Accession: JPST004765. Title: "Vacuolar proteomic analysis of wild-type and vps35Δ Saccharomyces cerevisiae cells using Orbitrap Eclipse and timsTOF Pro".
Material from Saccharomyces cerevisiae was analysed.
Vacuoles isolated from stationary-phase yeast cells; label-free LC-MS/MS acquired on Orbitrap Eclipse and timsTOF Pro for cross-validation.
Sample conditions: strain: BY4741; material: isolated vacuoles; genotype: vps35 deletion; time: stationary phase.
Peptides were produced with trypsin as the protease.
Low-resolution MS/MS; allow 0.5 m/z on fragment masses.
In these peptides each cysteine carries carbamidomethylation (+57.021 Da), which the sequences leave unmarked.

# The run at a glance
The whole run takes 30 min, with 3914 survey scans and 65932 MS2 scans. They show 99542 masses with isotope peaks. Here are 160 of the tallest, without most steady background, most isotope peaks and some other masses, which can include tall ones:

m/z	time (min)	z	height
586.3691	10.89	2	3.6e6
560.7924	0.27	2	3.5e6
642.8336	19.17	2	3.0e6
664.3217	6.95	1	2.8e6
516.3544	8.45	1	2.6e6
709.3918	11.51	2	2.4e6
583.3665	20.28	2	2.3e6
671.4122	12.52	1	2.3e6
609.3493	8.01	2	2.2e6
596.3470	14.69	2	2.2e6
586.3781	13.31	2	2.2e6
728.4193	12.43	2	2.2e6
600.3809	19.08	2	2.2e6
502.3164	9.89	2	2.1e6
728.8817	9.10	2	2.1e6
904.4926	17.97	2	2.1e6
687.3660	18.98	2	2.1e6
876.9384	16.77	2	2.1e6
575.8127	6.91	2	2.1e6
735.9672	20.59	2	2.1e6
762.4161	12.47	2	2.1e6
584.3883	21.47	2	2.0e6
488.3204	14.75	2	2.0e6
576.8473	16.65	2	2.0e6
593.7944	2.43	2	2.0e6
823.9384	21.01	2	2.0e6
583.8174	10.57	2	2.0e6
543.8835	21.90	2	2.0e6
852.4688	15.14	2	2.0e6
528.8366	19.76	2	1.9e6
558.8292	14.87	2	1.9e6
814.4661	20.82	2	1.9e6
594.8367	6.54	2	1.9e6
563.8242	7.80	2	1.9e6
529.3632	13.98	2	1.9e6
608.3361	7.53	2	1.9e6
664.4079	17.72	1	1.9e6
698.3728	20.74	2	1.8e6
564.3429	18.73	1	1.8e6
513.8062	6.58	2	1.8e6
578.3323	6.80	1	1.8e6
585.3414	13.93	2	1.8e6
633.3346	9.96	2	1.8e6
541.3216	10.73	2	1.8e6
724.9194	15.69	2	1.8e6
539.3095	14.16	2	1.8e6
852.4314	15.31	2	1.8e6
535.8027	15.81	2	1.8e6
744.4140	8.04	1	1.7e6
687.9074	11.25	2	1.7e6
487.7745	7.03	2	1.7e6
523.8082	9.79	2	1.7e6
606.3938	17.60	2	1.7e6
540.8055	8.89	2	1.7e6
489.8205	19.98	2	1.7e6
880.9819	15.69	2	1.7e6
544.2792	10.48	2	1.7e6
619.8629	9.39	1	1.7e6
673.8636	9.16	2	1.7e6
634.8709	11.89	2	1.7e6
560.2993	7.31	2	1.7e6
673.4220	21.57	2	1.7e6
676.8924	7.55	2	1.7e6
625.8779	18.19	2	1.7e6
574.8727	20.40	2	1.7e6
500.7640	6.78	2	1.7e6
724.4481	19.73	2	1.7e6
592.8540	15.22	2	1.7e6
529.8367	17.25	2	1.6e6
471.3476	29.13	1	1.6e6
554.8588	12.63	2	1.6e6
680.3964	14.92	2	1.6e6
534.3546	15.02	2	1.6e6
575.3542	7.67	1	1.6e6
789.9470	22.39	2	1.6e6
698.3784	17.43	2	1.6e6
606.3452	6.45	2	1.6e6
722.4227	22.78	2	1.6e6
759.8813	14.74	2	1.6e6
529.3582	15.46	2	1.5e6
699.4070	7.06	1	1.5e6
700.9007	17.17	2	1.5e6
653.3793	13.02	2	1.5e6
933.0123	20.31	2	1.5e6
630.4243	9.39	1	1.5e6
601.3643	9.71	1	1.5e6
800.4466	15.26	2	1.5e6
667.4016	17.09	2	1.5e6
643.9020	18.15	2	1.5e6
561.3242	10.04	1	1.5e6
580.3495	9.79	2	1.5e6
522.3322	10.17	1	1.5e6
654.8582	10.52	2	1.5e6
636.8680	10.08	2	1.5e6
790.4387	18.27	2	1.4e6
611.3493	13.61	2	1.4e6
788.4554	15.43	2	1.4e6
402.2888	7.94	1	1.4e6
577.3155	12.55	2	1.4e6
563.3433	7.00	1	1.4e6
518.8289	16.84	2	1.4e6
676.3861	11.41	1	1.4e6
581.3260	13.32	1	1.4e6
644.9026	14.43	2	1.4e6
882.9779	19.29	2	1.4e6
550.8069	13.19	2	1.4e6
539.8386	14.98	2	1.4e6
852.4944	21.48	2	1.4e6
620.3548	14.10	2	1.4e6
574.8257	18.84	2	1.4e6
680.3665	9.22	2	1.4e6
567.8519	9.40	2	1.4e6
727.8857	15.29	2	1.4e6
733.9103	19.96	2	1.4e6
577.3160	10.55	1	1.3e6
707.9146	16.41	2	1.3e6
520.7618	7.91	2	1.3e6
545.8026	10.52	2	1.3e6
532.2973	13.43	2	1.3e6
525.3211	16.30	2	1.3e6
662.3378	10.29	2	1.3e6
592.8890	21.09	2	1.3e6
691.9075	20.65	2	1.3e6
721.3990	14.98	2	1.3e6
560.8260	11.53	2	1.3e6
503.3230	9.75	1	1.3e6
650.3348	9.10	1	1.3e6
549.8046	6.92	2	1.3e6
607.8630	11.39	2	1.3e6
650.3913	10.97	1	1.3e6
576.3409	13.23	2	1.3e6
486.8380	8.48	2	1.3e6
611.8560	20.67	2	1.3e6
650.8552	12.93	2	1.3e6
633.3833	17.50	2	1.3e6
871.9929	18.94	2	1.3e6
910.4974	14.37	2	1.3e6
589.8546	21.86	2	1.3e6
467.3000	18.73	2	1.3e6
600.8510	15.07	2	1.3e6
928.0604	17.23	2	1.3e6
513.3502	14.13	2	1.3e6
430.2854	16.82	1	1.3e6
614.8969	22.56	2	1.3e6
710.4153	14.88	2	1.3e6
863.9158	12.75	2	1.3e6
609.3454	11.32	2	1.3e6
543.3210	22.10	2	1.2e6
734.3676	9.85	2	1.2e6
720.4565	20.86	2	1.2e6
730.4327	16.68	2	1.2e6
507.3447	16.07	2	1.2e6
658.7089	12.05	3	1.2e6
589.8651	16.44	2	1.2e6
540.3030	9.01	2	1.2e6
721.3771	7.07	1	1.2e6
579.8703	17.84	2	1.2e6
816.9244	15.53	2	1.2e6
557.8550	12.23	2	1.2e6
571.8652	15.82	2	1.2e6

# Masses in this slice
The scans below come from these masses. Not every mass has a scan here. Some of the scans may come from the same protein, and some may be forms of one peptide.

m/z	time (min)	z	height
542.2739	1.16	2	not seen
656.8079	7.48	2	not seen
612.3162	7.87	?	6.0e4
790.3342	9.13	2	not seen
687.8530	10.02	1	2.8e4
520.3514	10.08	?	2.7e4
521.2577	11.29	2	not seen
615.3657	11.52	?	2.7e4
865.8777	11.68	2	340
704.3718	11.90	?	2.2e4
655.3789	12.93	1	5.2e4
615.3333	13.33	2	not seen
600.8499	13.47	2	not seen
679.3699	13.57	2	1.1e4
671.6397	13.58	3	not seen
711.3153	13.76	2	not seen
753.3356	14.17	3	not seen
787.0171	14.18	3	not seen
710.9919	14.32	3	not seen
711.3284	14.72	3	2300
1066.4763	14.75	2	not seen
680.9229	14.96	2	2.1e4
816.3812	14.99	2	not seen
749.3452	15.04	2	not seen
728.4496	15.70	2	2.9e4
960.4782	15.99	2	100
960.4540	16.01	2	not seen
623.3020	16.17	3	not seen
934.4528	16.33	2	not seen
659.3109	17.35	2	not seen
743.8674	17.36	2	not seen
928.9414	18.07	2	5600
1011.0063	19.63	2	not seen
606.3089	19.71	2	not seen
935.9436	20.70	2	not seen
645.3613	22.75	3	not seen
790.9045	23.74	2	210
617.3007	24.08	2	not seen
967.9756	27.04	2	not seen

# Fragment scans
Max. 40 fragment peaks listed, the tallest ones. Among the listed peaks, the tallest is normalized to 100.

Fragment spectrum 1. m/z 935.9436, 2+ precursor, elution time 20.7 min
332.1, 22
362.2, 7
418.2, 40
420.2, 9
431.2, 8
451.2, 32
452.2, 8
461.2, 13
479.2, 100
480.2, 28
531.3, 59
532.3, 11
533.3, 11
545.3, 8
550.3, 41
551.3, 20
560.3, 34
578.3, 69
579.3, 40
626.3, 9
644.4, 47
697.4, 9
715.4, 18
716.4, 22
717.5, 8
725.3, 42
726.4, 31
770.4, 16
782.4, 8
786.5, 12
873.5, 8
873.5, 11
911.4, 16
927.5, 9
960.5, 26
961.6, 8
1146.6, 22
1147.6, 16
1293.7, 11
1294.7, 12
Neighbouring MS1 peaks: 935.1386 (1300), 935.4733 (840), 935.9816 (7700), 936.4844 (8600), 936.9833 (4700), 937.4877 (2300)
ID: SEDFVFGESSAALLENR (99%)
Annotation: 332.1 is b3, 418.2 is y3, 451.2 is a4, 461.2 is b4-H2O, 479.2 is b4, 480.2 is b4 13C, 531.3 is y4, 532.3 is y4 13C, 545.3 is y10++, 550.3 is a5, 560.3 is b5-H2O, 578.3 is b5, 644.4 is y5, 697.4 is a6 or y6-H2O, 715.4 is y6, 725.3 is b6, 770.4 is y14++, 782.4 is b7, 786.5 is y7, 873.5 is y8, 911.4 is b8, 960.5 is y9, 961.6 is y9 13C, 1146.6 is y11, 1147.6 is y11 13C, 1293.7 is y12

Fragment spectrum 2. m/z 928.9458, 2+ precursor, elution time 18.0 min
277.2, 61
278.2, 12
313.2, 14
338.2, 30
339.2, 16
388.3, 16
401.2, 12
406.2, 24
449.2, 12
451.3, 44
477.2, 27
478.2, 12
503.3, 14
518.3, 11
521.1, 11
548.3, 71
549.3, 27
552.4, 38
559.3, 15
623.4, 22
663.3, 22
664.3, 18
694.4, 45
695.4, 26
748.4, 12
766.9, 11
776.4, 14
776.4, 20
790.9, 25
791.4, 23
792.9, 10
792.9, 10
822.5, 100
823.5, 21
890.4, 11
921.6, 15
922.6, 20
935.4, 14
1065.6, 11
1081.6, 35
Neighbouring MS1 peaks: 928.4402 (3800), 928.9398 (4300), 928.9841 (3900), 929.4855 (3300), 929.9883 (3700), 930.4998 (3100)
ID: FEEAADLCVQAATIYR (99%)
Annotation: 277.2 is b2, 338.2 is y2, 388.3 is b3-H2O, 406.2 is b3, 449.2 is a4, 451.3 is y3, 477.2 is b4, 478.2 is b4 13C, 548.3 is b5, 549.3 is b5 13C, 552.4 is y4, 623.4 is y5, 663.3 is b6, 694.4 is y6, 695.4 is y6 13C, 748.4 is a7, 776.4 is b7, 790.9 is y14++, 822.5 is y7, 823.5 is y7 13C, 921.6 is y8, 1081.6 is y9

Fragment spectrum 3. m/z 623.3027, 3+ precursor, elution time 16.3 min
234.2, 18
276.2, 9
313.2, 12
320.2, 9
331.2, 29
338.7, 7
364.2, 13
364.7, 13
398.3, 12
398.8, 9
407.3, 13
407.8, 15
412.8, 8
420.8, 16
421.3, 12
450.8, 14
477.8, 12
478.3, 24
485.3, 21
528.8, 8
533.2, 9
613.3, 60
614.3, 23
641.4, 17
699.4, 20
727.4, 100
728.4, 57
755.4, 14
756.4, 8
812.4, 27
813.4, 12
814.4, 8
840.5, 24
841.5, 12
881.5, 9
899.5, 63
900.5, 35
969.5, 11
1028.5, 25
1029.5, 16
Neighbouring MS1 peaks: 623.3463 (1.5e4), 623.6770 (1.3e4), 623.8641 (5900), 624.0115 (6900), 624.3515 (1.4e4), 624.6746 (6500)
ID: SLHFQNIESGNYFPSK (99%)
Annotation: 234.2 is y2, 313.2 is y3-H2O, 320.2 is b3-H2O, 331.2 is y3, 364.2 is b6++, 420.8 is b7++, 478.3 is y4, 485.3 is b4 or b8++, 528.8 is b9++, 613.3 is b5, 641.4 is y5, 699.4 is a6, 727.4 is b6, 728.4 is b6 13C, 755.4 is y6, 756.4 is y6 13C, 812.4 is y7, 813.4 is y7 13C, 840.5 is b7, 841.5 is b7 13C, 881.5 is y8-H2O, 899.5 is y8, 900.5 is y8 13C, 969.5 is b8, 1028.5 is y9, 1029.5 is y9 13C

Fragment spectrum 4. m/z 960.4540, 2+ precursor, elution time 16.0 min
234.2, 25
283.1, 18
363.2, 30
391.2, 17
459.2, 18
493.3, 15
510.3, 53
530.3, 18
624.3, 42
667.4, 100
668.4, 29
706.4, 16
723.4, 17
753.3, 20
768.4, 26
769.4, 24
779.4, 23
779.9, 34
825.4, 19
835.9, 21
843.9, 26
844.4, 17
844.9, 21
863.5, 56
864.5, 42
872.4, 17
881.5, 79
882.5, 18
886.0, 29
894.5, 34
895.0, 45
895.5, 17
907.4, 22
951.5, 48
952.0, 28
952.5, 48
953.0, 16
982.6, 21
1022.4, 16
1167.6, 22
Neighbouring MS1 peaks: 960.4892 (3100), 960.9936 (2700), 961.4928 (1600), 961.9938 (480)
ID: LHSESLTITNAENFETN (99%)
Annotation: 234.2 is y2, 363.2 is y3, 493.3 is y4-NH3, 510.3 is y4, 624.3 is y5, 667.4 is b6, 668.4 is b6 13C, 753.3 is y6, 768.4 is b7, 779.4 is b14++, 843.9 is b15++, 863.5 is b8-H2O, 881.5 is b8, 882.5 is b8 13C, 894.5 is b16++, 951.5 is prec-H2O++, 982.6 is b9, 1022.4 is y9-NH3, 1167.6 is b11

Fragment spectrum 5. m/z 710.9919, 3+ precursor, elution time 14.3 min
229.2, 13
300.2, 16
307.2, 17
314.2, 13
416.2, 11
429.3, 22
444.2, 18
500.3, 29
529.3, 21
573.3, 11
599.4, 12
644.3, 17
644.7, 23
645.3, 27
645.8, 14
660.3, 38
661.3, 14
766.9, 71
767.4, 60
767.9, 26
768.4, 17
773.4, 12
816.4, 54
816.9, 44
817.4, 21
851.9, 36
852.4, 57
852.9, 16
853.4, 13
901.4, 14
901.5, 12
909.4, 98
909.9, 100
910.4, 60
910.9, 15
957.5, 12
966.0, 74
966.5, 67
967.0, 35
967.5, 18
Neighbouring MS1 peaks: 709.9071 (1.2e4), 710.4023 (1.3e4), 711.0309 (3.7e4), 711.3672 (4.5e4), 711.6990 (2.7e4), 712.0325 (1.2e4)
ID: SLIDAVNEGDSEQLSEHCK (99%)
Annotation: 307.2 is y2, 314.2 is b3, 429.3 is b4, 444.2 is y3, 500.3 is b5, 573.3 is y4, 599.4 is b6, 644.7 is y17+++, 645.3 is y11++, 660.3 is y5, 661.3 is y5 13C, 766.9 is y13++, 773.4 is y6, 816.4 is y14++, 851.9 is y15++, 901.4 is y7, 909.4 is y16++, 966.0 is y17++

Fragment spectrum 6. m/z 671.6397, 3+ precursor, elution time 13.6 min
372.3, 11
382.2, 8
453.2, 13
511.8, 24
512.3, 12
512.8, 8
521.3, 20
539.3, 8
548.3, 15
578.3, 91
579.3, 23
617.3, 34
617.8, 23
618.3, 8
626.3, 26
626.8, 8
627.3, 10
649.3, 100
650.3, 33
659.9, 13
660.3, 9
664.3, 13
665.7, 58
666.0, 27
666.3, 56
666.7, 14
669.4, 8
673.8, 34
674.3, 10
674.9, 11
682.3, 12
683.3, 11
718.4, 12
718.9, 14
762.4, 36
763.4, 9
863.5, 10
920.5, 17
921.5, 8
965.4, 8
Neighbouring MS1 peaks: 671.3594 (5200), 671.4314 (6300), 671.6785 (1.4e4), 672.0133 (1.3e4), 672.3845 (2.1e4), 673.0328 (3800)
ID: DEVHGGSPWGAGTIAGSDGSR (99%)
Annotation: 453.2 is a4, 511.8 is b10++, 521.3 is y5, 578.3 is y6, 579.3 is y6 13C, 617.3 is b13-H2O++ or y13++, 626.3 is b13++, 649.3 is y7, 650.3 is y7 13C, 664.3 is b7-H2O, 665.7 is prec-H2O+++, 666.3 is y14++, 673.8 is b14-H2O++, 682.3 is b7, 718.4 is b15++, 762.4 is y8, 763.4 is y8 13C, 863.5 is y9, 920.5 is y10, 921.5 is y10 13C, 965.4 is b9

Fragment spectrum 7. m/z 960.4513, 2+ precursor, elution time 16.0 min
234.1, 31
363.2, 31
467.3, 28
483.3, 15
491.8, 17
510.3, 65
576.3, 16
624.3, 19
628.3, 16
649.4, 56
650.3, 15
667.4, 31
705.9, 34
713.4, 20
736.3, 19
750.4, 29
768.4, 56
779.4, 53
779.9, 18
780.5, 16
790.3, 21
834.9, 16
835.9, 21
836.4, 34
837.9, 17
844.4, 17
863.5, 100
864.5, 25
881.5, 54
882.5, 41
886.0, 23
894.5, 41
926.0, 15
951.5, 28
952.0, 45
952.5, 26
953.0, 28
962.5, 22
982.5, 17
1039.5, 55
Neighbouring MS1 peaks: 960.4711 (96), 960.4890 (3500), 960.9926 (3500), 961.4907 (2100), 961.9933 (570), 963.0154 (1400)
Same precursor as scan 4 and at about the same time. Shared peaks include that scan's b8, b9, b14++, b16++, y2, y3, y4 and y5.
ID: LHSESLTITNAENFETN (99%)
Annotation: 234.1 is y2, 363.2 is y3, 467.3 is b4, 491.8 is b9++, 510.3 is y4, 624.3 is y5, 649.4 is b6-H2O, 650.3 is b6-H2O 13C, 667.4 is b6, 705.9 is b13++, 736.3 is y6-NH3, 750.4 is b7-H2O, 768.4 is b7, 779.4 is b14++, 863.5 is b8-H2O, 864.5 is b8-H2O 13C, 881.5 is b8, 894.5 is b16++, 951.5 is prec-H2O++, 982.5 is b9, 1039.5 is y9

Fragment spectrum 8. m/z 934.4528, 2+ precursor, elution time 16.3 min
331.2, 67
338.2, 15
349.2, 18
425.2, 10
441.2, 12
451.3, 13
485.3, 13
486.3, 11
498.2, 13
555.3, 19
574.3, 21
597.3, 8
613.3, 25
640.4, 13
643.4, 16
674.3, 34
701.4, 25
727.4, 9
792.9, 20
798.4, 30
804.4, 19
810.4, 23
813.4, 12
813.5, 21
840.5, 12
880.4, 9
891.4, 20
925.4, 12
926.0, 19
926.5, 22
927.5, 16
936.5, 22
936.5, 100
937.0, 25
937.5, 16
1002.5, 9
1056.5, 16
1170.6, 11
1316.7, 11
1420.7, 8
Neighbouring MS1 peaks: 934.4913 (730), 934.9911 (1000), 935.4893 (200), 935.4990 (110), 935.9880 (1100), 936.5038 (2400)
The same neutral mass as scan 3, at another charge and at about the same time. Recurring here: that scan's b5, b6, b7 and y3.
ID: SLHFQNIESGNYFPSK (99%)
Annotation: 331.2 is y3, 338.2 is b3, 441.2 is y8-H2O++, 485.3 is b4, 613.3 is b5, 727.4 is b6, 840.5 is b7, 925.4 is prec-H2O++, 1056.5 is b9

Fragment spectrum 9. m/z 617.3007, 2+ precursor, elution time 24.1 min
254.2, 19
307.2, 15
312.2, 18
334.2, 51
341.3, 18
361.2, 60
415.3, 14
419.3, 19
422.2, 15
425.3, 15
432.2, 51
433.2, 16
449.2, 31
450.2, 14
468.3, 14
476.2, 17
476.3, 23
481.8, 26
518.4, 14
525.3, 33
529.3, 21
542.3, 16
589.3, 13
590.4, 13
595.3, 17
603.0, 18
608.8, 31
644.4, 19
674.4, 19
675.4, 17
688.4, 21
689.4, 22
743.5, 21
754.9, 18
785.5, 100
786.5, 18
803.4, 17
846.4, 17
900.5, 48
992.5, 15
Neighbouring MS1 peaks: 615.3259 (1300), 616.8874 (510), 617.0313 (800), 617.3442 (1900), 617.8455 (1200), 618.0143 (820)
ID: WFDPVLDWR (90%)
Annotation: 334.2 is b2, 361.2 is y2, 449.2 is b3, 476.3 is y3, 589.3 is y4, 688.4 is y5, 785.5 is y6, 786.5 is y6 13C, 900.5 is y7

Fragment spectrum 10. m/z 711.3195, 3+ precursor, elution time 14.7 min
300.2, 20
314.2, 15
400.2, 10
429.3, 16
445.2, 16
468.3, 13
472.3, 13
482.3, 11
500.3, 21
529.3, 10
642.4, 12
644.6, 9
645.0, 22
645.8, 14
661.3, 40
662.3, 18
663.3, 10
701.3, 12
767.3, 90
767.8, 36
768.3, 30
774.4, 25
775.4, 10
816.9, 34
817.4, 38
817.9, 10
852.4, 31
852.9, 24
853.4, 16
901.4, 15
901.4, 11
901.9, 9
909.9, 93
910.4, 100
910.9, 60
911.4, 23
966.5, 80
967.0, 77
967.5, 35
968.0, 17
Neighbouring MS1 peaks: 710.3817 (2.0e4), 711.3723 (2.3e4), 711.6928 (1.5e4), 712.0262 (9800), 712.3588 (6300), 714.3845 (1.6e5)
Relative to scan 5, the neutral mass is about 0.98 Da heavier. The peaks in common include that scan's b4, b5, y7, y13++, y14++, y15++, y16++ and y17++.
ID: SLIDAVN[Deamidated]EGDSEQLSEHCK (50%); alternatively SLIDAVNEGDSEQ[Deamidated]LSEHCK (10%)
The fragments leave the site open.
Annotation under the best match: 314.2 is b3, 429.3 is b4, 472.3 is a5, 482.3 is b5-H2O, 500.3 is b5, 642.4 is y5-H2O, 767.3 is y13++, 816.9 is y14++, 852.4 is y15++, 901.4 is y7, 909.9 is y16++, 966.5 is y17++

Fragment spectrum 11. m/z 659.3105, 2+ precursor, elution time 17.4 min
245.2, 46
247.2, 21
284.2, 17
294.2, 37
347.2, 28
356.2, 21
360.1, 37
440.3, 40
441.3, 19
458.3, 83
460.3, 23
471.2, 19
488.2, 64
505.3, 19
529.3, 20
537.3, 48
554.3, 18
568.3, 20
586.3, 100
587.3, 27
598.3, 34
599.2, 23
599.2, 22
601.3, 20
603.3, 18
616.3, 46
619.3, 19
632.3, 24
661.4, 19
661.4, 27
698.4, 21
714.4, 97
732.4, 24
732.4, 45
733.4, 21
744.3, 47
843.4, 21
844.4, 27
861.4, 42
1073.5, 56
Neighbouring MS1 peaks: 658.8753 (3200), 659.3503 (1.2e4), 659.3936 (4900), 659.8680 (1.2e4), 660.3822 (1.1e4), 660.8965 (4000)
ID: ESIQQQEDDLL (99%)
Annotation: 245.2 is y2, 360.1 is y3, 440.3 is b4-H2O, 458.3 is b4, 568.3 is b5-H2O, 586.3 is b5, 587.3 is b5 13C, 714.4 is b6, 732.4 is y6, 733.4 is y6 13C, 843.4 is b7, 1073.5 is b9

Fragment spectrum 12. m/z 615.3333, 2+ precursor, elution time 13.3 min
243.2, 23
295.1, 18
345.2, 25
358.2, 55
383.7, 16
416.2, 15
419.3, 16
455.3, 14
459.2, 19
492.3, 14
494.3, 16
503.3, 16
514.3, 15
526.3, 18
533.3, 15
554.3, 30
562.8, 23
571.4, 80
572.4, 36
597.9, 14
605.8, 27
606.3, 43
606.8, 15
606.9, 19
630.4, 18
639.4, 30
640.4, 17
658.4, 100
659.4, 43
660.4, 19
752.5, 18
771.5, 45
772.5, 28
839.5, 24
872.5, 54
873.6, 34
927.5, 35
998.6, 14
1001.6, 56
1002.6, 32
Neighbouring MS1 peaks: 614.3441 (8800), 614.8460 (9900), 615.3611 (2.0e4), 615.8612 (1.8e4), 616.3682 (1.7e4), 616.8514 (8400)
ID: VEETLSPEVVK (99%)
Annotation: 345.2 is y3, 358.2 is b3, 459.2 is b4, 492.3 is y9-H2O++, 554.3 is b5-H2O or y5-NH3, 571.4 is y5, 606.3 is prec-H2O++, 658.4 is y6, 771.5 is y7, 772.5 is y7 13C, 872.5 is y8, 873.6 is y8 13C, 1001.6 is y9, 1002.6 is y9 13C

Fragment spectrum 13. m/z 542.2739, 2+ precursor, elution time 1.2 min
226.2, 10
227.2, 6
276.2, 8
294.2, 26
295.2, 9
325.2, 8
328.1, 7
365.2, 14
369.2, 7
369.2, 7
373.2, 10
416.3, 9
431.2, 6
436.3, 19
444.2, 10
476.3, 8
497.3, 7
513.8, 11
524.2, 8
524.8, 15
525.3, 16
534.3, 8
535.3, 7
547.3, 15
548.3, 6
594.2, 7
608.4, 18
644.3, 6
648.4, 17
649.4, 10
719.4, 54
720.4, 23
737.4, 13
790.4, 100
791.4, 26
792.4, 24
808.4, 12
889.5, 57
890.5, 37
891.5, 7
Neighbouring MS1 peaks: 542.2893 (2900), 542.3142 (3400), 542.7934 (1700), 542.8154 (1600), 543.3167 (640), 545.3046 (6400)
ID: GHVAATAEAEK (99%)
Annotation: 294.2 is b3, 365.2 is b4, 369.2 is b8++, 436.3 is b5, 476.3 is y4, 513.8 is y10++, 547.3 is y5, 548.3 is y5 13C, 608.4 is b7, 648.4 is y6, 719.4 is y7, 720.4 is y7 13C, 737.4 is b8, 790.4 is y8, 791.4 is y8 13C, 808.4 is b9, 889.5 is y9, 890.5 is y9 13C

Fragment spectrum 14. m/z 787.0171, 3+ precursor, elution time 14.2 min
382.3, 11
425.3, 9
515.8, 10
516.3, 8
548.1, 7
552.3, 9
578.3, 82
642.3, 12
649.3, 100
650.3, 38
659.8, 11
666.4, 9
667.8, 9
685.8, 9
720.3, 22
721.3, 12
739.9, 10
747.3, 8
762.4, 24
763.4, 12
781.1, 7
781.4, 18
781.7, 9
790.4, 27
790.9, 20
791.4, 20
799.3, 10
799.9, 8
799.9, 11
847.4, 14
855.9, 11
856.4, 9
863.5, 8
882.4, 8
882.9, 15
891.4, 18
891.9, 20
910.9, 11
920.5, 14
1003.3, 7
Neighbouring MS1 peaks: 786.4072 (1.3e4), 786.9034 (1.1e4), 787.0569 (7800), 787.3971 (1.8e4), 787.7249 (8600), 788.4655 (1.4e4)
Against scan 6, the neutral mass is about 346.13 Da heavier. Recurring here: that scan's y6, y7, y8, y9, y10 and y14++. Shifted by that mass, divided by the ion's charge: that scan's b15++ to 891.4 (b18++ here).
ID: TNMDEVHGGSPWGAGTIAGSDGSR (90%)
Annotation: 578.3 is y6, 649.3 is y7, 650.3 is y7 13C, 666.4 is y14++, 720.3 is b14++, 739.9 is b15-H2O++, 762.4 is y8, 763.4 is y8 13C, 781.4 is prec-H2O+++, 790.4 is b16-H2O++, 799.3 is b16++ or a7, 855.9 is b17++, 863.5 is y9, 882.4 is b18-H2O++, 891.4 is b18++, 910.9 is b19-H2O++, 920.5 is y10

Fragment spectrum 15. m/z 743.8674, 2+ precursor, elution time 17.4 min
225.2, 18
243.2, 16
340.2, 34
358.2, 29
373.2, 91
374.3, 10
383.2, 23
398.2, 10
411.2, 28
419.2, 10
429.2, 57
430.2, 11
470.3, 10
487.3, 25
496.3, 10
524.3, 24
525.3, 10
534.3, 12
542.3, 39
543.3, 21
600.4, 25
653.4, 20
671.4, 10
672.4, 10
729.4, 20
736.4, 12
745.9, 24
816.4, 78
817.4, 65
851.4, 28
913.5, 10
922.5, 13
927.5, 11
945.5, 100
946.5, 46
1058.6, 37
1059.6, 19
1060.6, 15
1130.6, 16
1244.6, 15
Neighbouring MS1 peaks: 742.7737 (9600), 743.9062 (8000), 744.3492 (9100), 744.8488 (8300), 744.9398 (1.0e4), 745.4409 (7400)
ID: ELDALESELNPEK (99%)
Annotation: 225.2 is b2-H2O, 243.2 is b2, 340.2 is b3-H2O, 358.2 is b3, 373.2 is y3, 374.3 is y3 13C, 411.2 is b4-H2O, 429.2 is b4, 430.2 is b4 13C, 470.3 is y4-NH3, 487.3 is y4, 524.3 is b5-H2O, 525.3 is b5-H2O 13C, 542.3 is b5, 600.4 is y5, 653.4 is b6-H2O, 671.4 is b6, 729.4 is y6, 816.4 is y7, 927.5 is y8-H2O, 945.5 is y8, 946.5 is y8 13C, 1058.6 is y9, 1059.6 is y9 13C, 1244.6 is y11

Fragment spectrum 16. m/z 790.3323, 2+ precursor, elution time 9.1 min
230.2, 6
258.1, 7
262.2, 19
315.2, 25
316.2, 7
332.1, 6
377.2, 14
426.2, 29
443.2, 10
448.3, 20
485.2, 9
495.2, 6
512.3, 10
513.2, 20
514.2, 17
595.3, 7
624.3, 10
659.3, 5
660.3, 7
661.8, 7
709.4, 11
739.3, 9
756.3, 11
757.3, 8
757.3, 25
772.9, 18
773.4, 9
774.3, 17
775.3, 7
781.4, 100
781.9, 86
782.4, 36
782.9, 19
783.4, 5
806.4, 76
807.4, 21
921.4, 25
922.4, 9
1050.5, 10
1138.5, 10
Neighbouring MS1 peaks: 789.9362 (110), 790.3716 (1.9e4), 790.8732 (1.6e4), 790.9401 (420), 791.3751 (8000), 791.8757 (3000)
ID: QEGQSEDPNFADSR (99%)
Annotation: 230.2 is a2, 258.1 is b2, 262.2 is y2, 315.2 is b3, 377.2 is y3, 426.2 is b4-NH3, 443.2 is b4, 448.3 is y4, 512.3 is b5-H2O, 513.2 is b5-NH3, 595.3 is y5, 624.3 is y11-H2O++, 659.3 is b6, 661.8 is y12++, 709.4 is y6, 756.3 is b7-H2O, 757.3 is b7-NH3, 774.3 is b7, 775.3 is b7 13C, 781.4 is prec-H2O++, 806.4 is y7, 807.4 is y7 13C, 921.4 is y8, 922.4 is y8 13C, 1050.5 is y9

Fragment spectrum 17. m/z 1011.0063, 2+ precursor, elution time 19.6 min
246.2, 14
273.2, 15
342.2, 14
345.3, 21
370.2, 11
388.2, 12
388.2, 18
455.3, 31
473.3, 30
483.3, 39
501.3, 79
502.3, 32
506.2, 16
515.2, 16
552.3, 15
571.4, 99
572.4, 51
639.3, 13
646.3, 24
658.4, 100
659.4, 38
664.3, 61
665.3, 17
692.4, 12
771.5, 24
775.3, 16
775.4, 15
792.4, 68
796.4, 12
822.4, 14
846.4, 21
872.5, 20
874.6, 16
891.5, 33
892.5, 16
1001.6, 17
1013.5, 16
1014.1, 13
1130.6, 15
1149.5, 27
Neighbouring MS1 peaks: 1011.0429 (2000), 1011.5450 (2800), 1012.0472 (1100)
Against scan 12, the neutral mass is about 791.35 Da heavier. The peaks in common include scan 12's y3, y5, y6, y7, y8 and y9. Shifted by that mass: that scan's b3 to 1149.5 (b11 here).
ID: GGSADIYQVEETLSPEVVK (99%)
Annotation: 246.2 is y2, 273.2 is b4, 345.3 is y3, 370.2 is b5-H2O, 388.2 is b5, 473.3 is a6, 483.3 is b6-H2O, 501.3 is b6, 502.3 is b6 13C, 571.4 is y5, 646.3 is b7-H2O, 658.4 is y6, 659.4 is y6 13C, 664.3 is b7, 665.3 is b7 13C, 771.5 is y7, 775.3 is b8-NH3, 792.4 is b8, 872.5 is y8, 891.5 is b9, 892.5 is b9 13C, 1001.6 is y9, 1130.6 is y10, 1149.5 is b11

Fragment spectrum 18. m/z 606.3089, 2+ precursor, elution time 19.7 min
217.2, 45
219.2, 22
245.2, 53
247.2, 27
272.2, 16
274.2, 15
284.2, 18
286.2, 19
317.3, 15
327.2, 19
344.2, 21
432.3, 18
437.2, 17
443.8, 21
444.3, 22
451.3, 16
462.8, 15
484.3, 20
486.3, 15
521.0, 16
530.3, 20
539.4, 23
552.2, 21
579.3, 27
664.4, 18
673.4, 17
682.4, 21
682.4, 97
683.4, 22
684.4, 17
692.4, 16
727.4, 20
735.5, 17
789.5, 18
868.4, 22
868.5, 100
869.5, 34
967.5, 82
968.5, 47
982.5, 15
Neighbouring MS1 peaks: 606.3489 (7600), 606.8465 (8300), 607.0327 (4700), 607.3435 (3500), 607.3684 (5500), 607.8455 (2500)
ID: MIVWSYDIGK (99%)
Annotation: 217.2 is a2, 245.2 is b2, 317.3 is y3, 344.2 is b3, 432.3 is y4, 484.3 is y8++, 530.3 is b4, 664.4 is y6-H2O, 682.4 is y6, 683.4 is y6 13C, 868.5 is y7, 869.5 is y7 13C, 967.5 is y8, 968.5 is y8 13C

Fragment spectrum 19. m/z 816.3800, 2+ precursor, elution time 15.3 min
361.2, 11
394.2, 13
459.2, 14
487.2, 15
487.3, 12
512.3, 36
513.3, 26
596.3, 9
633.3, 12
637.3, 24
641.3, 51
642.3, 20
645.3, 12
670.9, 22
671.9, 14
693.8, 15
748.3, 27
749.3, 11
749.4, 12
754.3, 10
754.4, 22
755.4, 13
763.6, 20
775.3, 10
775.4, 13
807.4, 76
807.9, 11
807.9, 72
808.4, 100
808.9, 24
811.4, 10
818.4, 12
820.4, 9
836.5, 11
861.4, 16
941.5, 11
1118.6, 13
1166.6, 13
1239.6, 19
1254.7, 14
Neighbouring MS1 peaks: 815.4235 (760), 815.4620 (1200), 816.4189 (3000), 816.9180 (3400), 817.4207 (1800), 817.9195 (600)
ID: QYTEQDIIESYSR (90%)
Annotation: 512.3 is y4, 633.3 is b5-NH3, 641.3 is y5, 642.3 is y5 13C, 670.9 is y11++, 748.3 is b6-NH3, 749.3 is b6-NH3 13C, 754.4 is y6, 755.4 is y6 13C, 807.4 is prec-H2O++, 861.4 is b7-NH3, 1239.6 is y10

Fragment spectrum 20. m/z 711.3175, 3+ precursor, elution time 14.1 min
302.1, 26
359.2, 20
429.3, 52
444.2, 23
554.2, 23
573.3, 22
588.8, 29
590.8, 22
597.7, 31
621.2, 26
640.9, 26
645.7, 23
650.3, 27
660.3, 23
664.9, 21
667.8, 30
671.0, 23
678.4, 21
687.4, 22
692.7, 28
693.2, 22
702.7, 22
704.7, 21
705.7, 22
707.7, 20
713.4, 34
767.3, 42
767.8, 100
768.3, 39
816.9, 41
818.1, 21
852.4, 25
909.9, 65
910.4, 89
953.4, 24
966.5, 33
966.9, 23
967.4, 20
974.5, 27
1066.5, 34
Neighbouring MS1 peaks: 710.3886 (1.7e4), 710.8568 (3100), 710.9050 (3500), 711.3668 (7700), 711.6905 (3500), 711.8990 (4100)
Against scan 5, the neutral mass is about 0.98 Da heavier. Shared peaks include scan 5's y4, y5, y11++, y13++, y14++, y15++, y16++ and y17++.
ID: SLIDAVNEGDSEQ[Deamidated]LSEHCK (50%); alternatively SLIDAVN[Deamidated]EGDSEQLSEHCK (30%)
The fragments leave the site open.
Annotation under the best match: 429.3 is b4, 444.2 is y3, 573.3 is y4, 645.7 is y11++, 660.3 is y5, 705.7 is prec-H2O+++, 713.4 is b7, 767.3 is y13++, 816.9 is y14++, 852.4 is y15++, 909.9 is y16++, 966.5 is y17++

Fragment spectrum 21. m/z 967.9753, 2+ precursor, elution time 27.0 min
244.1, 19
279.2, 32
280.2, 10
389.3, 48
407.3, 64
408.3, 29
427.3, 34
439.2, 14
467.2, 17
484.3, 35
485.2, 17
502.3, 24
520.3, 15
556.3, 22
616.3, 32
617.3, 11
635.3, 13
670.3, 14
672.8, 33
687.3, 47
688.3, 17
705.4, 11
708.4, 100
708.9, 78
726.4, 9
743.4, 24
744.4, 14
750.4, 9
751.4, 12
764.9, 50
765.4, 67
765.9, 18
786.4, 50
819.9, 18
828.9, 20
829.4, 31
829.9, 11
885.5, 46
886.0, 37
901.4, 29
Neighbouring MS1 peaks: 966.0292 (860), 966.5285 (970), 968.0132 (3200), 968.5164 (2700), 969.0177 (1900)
ID: SGGNSVNAVDSLENAIQIF (99%)
Annotation: 279.2 is y2, 389.3 is y3-H2O, 407.3 is y3, 484.3 is b6-H2O, 502.3 is b6, 520.3 is y4, 616.3 is b7, 617.3 is b7 13C, 670.3 is b8-NH3, 687.3 is b8, 688.3 is b8 13C, 705.4 is y6, 786.4 is b9, 901.4 is b10

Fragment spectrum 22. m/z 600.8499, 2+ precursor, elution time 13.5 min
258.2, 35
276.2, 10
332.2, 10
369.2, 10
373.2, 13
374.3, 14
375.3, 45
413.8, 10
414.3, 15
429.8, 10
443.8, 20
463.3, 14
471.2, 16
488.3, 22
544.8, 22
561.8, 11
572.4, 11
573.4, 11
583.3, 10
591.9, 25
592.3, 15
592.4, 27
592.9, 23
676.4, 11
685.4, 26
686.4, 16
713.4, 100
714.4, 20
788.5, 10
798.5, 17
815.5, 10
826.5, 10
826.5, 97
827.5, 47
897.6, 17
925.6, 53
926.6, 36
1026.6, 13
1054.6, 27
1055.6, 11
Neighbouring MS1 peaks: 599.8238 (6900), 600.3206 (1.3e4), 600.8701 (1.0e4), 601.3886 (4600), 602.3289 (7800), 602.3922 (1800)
ID: RTDNLILVEK (99%)
Annotation: 258.2 is b2, 276.2 is y2, 373.2 is b3, 375.3 is y3, 413.8 is b7++, 463.3 is b8++ or y8-H2O++, 488.3 is y4, 572.4 is a5, 583.3 is b5-NH3, 591.9 is prec-H2O++, 685.4 is a6, 713.4 is b6, 798.5 is a7, 826.5 is b7, 827.5 is b7 13C, 897.6 is a8, 925.6 is b8, 926.6 is b8 13C, 1026.6 is y9-H2O or a9, 1054.6 is b9, 1055.6 is b9 13C

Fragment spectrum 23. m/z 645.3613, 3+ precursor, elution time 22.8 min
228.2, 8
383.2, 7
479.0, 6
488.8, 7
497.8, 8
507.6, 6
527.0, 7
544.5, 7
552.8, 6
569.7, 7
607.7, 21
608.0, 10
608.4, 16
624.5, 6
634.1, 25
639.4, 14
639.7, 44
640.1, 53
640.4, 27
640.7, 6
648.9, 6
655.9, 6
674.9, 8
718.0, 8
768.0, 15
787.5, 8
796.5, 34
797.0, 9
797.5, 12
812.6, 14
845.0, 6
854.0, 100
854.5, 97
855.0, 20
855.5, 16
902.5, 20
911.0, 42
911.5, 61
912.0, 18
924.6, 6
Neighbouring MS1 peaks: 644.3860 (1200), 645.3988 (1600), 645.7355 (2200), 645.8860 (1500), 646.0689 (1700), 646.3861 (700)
ID: LNN[Deamidated]GTNEHIQLLNLLVK (90%); alternatively LNNGTN[Deamidated]EHIQLLNLLVK (5%)
The fragments leave the site open.
Annotation under the best match: 383.2 is b4-NH3, 488.8 is b9-H2O++, 497.8 is b9++, 552.8 is b10-H2O++, 607.7 is y16+++, 639.7 is prec-H2O+++, 674.9 is b12++, 768.0 is y13++, 787.5 is y14-H2O++, 796.5 is y14++, 812.6 is y7, 854.0 is y15++, 911.0 is y16++

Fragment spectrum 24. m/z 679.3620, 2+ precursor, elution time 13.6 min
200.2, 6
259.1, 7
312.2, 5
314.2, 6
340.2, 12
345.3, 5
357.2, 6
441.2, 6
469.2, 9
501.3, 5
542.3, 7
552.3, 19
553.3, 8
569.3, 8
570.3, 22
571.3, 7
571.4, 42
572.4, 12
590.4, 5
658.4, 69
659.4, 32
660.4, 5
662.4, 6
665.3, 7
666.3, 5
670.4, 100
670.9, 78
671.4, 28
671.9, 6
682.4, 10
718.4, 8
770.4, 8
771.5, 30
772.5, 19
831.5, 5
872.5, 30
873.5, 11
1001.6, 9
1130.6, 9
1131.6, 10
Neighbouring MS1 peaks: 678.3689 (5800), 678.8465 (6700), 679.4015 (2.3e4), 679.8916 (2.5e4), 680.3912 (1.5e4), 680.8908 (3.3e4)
Relative to scan 12, the neutral mass is about 128.06 Da heavier. Shared peaks include that scan's y3, y5, y6, y7, y8 and y9.
ID: QVEETLSPEVVK (99%)
Annotation: 200.2 is a2, 340.2 is b3-NH3, 345.3 is y3, 357.2 is b3, 469.2 is b4-NH3, 501.3 is y9++, 569.3 is b5-H2O, 570.3 is b5-NH3, 571.4 is y5, 572.4 is y5 13C, 658.4 is y6, 659.4 is y6 13C, 670.4 is prec-H2O++, 682.4 is b6-H2O, 770.4 is b7-NH3, 771.5 is y7, 772.5 is y7 13C, 872.5 is y8, 873.5 is y8 13C, 1001.6 is y9, 1130.6 is y10

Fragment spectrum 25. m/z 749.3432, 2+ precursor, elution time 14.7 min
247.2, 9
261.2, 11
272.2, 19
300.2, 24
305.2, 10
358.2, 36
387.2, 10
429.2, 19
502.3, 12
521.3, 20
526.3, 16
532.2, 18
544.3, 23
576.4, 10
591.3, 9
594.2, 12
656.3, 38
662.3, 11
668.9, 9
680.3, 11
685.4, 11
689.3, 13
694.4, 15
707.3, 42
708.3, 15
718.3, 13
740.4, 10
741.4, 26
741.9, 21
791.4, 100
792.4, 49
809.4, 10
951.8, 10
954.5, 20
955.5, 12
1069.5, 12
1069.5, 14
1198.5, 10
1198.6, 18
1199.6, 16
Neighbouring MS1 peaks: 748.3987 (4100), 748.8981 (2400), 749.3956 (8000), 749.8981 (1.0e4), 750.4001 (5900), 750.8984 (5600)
ID: GEIEDYPMSSEIK (99%)
Annotation: 272.2 is a3, 300.2 is b3, 429.2 is b4, 526.3 is b5-H2O, 544.3 is b5, 656.3 is y11++, 689.3 is b6-H2O, 694.4 is y6, 707.3 is b6, 708.3 is b6 13C, 740.4 is prec-H2O++, 791.4 is y7, 792.4 is y7 13C, 954.5 is y8, 955.5 is y8 13C, 1069.5 is y9, 1198.6 is y10, 1199.6 is y10 13C

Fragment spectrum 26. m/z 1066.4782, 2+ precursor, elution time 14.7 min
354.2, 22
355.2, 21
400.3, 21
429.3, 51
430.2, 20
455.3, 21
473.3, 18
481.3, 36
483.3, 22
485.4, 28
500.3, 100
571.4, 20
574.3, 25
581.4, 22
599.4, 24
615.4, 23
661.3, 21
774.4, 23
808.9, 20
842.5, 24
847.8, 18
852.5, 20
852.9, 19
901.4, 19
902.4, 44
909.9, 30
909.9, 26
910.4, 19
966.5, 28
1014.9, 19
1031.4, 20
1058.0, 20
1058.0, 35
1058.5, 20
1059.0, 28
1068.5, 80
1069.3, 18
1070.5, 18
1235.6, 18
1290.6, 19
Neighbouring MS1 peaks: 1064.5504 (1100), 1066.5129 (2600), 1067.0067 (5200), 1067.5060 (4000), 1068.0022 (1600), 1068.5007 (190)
ID: SLIDAVNEGDSEQ[Deamidated]LSEHCK (35%)
Annotation: 429.3 is b4, 430.2 is b4 13C, 483.3 is b5-NH3, 500.3 is b5, 571.4 is a6, 581.4 is b6-H2O, 599.4 is b6, 842.5 is b8, 852.5 is y15++, 902.4 is y7, 909.9 is y16++, 966.5 is y17++, 1031.4 is y8, 1290.6 is y11

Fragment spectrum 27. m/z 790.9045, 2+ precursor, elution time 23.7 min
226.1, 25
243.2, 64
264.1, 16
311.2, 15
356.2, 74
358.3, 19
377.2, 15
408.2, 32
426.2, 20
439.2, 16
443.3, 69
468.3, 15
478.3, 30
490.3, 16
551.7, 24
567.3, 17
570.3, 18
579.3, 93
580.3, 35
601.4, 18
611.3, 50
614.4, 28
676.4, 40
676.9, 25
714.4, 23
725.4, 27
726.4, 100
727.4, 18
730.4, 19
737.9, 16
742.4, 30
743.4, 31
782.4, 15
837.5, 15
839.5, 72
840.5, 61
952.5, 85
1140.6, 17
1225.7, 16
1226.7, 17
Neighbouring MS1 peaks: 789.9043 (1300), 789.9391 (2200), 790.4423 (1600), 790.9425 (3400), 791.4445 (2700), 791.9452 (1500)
ID: NQISWLLFTTDSR (99%)
Annotation: 226.1 is b2-NH3, 243.2 is b2, 356.2 is b3, 377.2 is y3, 426.2 is b4-NH3, 443.3 is b4, 478.3 is y4, 579.3 is y5, 580.3 is y5 13C, 601.4 is a5, 611.3 is b5-H2O, 714.4 is a6, 725.4 is b6-NH3, 726.4 is y6, 727.4 is y6 13C, 742.4 is b6, 837.5 is b7-H2O, 839.5 is y7, 952.5 is y8, 1225.7 is y10

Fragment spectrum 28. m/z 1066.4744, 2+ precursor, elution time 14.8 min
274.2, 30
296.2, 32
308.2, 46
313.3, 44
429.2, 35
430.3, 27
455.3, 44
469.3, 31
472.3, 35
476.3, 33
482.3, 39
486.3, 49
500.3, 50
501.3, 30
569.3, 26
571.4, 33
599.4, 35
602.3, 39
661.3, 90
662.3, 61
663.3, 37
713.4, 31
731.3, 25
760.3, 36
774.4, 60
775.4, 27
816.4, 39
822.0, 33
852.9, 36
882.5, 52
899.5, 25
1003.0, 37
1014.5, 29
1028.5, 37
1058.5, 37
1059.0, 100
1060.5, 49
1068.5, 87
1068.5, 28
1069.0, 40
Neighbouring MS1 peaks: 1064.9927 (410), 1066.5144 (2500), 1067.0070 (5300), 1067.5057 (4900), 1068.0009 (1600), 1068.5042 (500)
ID: none found

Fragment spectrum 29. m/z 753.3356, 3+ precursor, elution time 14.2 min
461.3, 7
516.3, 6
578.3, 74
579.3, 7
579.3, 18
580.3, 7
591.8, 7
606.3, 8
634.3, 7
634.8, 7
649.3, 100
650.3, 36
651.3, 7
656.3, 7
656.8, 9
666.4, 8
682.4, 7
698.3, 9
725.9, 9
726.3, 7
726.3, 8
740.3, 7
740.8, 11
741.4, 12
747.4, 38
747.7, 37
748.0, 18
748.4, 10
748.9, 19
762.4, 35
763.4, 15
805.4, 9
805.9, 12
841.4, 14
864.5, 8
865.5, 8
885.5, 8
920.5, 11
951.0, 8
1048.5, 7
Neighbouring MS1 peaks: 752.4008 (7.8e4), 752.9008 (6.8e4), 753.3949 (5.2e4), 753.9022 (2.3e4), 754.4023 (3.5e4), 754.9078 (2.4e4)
Relative to scan 14, this peptide measures about 101.04 Da lighter. Recurring here: scan 14's y6, y7, y8, y10 and y14++. Moved by the same mass, divided by the ion's charge: scan 14's b17++ to 805.4 (b16++ here).
ID: NMDEVHGGSPWGAGTIAGSDGSR (90%)
Annotation: 578.3 is y6, 579.3 is y6 13C, 634.3 is b12++, 649.3 is y7, 650.3 is y7 13C, 666.4 is y14++, 698.3 is b14++ or a6, 726.3 is b6, 747.4 is prec-H2O+++, 762.4 is y8, 763.4 is y8 13C, 805.4 is b16++, 920.5 is y10, 1048.5 is y12

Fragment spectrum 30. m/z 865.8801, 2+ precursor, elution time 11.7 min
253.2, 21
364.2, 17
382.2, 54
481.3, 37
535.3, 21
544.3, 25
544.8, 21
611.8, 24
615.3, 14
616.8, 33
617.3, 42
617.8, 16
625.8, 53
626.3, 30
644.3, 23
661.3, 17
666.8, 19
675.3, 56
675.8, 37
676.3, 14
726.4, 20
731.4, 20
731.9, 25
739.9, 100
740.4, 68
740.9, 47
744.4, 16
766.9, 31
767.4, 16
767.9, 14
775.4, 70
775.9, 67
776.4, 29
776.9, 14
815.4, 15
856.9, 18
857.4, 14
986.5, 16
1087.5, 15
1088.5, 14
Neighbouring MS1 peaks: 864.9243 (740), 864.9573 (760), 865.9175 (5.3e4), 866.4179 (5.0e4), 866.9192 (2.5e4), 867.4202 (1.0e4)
ID: KAGNEDEAGNTYVEAY (99%)
Annotation: 253.2 is y2, 364.2 is y3-H2O, 382.2 is y3, 481.3 is y4, 544.3 is b11++, 615.3 is b6, 625.8 is b12++, 644.3 is y5, 675.3 is b13++, 726.4 is b7-H2O, 739.9 is b14++, 744.4 is b7, 775.4 is b15++, 815.4 is b8, 856.9 is prec-H2O++, 986.5 is b10, 1087.5 is b11

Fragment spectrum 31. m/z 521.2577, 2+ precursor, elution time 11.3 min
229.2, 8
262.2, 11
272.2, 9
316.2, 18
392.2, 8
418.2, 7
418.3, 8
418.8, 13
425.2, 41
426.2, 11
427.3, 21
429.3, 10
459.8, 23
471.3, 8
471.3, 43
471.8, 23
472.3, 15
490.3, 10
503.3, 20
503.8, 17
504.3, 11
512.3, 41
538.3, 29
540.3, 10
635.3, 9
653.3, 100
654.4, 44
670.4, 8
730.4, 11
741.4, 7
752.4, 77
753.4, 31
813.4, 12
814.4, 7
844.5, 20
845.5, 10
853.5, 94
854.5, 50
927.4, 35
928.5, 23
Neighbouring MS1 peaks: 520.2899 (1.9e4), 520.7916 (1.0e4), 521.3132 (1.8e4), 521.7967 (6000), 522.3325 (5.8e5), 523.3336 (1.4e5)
ID: STTVDLYDK (99%)
Annotation: 262.2 is y2 or a3, 272.2 is b3-H2O, 418.3 is y7-H2O++, 425.2 is y3, 426.2 is y3 13C, 427.3 is y7++, 504.3 is b5, 512.3 is prec-H2O++, 538.3 is y4, 635.3 is y5-H2O, 653.3 is y5, 654.4 is y5 13C, 752.4 is y6, 753.4 is y6 13C, 853.5 is y7, 854.5 is y7 13C

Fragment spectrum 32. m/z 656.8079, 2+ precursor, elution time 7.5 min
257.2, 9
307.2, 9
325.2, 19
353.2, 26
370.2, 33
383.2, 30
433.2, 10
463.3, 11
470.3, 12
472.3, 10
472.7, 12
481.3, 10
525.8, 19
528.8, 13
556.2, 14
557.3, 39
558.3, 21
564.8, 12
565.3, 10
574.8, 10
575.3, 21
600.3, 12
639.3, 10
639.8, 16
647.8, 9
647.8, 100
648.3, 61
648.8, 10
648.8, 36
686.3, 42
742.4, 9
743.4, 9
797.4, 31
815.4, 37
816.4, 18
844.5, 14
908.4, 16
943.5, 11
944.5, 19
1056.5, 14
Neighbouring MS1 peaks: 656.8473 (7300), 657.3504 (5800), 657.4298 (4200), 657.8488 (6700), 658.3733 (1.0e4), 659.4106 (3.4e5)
ID: QQLQEESSHVQ (99%)
Annotation: 257.2 is b2, 353.2 is b3-NH3, 370.2 is b3, 383.2 is y3, 470.3 is y4, 472.3 is y8++, 481.3 is b4-NH3, 528.8 is y9++, 557.3 is y5, 647.8 is prec-H2O++, 686.3 is y6, 815.4 is y7, 816.4 is y7 13C, 943.5 is y8, 1056.5 is y9

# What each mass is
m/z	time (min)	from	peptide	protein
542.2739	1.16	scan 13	GHVAATAEAEK	PST2
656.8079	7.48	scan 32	QQLQEESSHVQ	EAF1
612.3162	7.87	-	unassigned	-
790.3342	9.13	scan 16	QEGQSEDPNFADSR	SEC17
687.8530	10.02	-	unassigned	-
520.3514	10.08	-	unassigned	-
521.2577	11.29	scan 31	STTVDLYDK	WBP1
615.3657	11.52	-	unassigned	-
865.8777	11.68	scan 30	KAGNEDEAGNTYVEAY	SEC17
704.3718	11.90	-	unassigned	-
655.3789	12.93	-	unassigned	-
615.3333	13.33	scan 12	VEETLSPEVVK	PST2
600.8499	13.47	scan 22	RTDNLILVEK	VPS20
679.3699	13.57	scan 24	QVEETLSPEVVK	PST2
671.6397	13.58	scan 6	DEVHGGSPWGAGTIAGSDGSR	PST2
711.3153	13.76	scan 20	SLIDAVNEGDSEQ[Deamidated]LSEHCK (uncertain)	SEC17, if the peptide is right
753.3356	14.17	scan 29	NMDEVHGGSPWGAGTIAGSDGSR	PST2
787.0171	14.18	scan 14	TNMDEVHGGSPWGAGTIAGSDGSR	PST2
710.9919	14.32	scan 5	SLIDAVNEGDSEQLSEHCK	SEC17
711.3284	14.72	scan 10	SLIDAVN[Deamidated]EGDSEQLSEHCK (uncertain)	SEC17, if the peptide is right
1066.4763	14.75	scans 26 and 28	SLIDAVNEGDSEQ[Deamidated]LSEHCK (only a guess)	SEC17, if the peptide is right
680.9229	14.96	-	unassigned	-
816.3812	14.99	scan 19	QYTEQDIIESYSR	EAF1
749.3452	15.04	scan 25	GEIEDYPMSSEIK	SIR4
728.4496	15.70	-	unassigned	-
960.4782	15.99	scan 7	LHSESLTITNAENFETN	YPL162C
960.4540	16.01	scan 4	LHSESLTITNAENFETN	YPL162C
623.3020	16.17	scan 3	SLHFQNIESGNYFPSK	YPL162C
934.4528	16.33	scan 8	SLHFQNIESGNYFPSK	YPL162C
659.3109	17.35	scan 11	ESIQQQEDDLL	SEC17
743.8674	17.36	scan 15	ELDALESELNPEK	VPS20
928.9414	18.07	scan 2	FEEAADLCVQAATIYR	SEC17
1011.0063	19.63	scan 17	GGSADIYQVEETLSPEVVK	PST2
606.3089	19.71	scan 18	MIVWSYDIGK	YPL162C
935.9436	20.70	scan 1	SEDFVFGESSAALLENR	WBP1
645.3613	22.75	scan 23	LNN[Deamidated]GTNEHIQLLNLLVK (site uncertain)	RFC2
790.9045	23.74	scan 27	NQISWLLFTTDSR	RFC2
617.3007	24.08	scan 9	WFDPVLDWR	SIR4
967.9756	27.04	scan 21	SGGNSVNAVDSLENAIQIF	SEC17

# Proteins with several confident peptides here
- Scans 1 and 31: 2 peptides of Dolichyl-diphosphooligosaccharide--protein glycosyltransferase subunit WBP1 (WBP1, P33767). These scans cover residues 63-71 and 169-185 of its 430 residues.
- Scans 2, 5, 11, 16, 21 and 30: 6 peptides of Alpha-soluble NSF attachment protein (SEC17, P32602). These scans cover residues 33-48, 69-84, 89-107, 223-236, 243-261 and 282-292 of its 292 residues. Scans 10, 20 and 26 may belong here too.
- Scans 3, 4, 7, 8 and 18: 3 peptides of Vacuolar membrane protein YPL162C (YPL162C, Q12042). These scans cover residues 45-54, 124-139 and 226-242 of its 273 residues.
- Scans 6, 12, 13, 14, 17, 24 and 29: 7 peptides of Protoplast secreted protein 2 (PST2, Q12335). These scans cover residues 13-23, 30-48 and 151-174 of its 198 residues.
- Scans 9 and 25: 2 peptides of Regulatory protein SIR4 (SIR4, P11978). These scans cover residues 799-807 and 1038-1050 of its 1358 residues.
- Scans 15 and 22: 2 peptides of Vacuolar protein sorting-associated protein 20 (VPS20, Q04272). These scans cover residues 33-42 and 161-173 of its 221 residues.
- Scans 19 and 32: 2 peptides of Chromatin modification-related protein EAF1 (EAF1, Q06337). These scans cover residues 868-880 and 922-932 of its 982 residues.
- Scans 23 and 27: 2 peptides of Replication factor C subunit 2 (RFC2, P40348). These scans cover residues 320-349 of its 353 residues.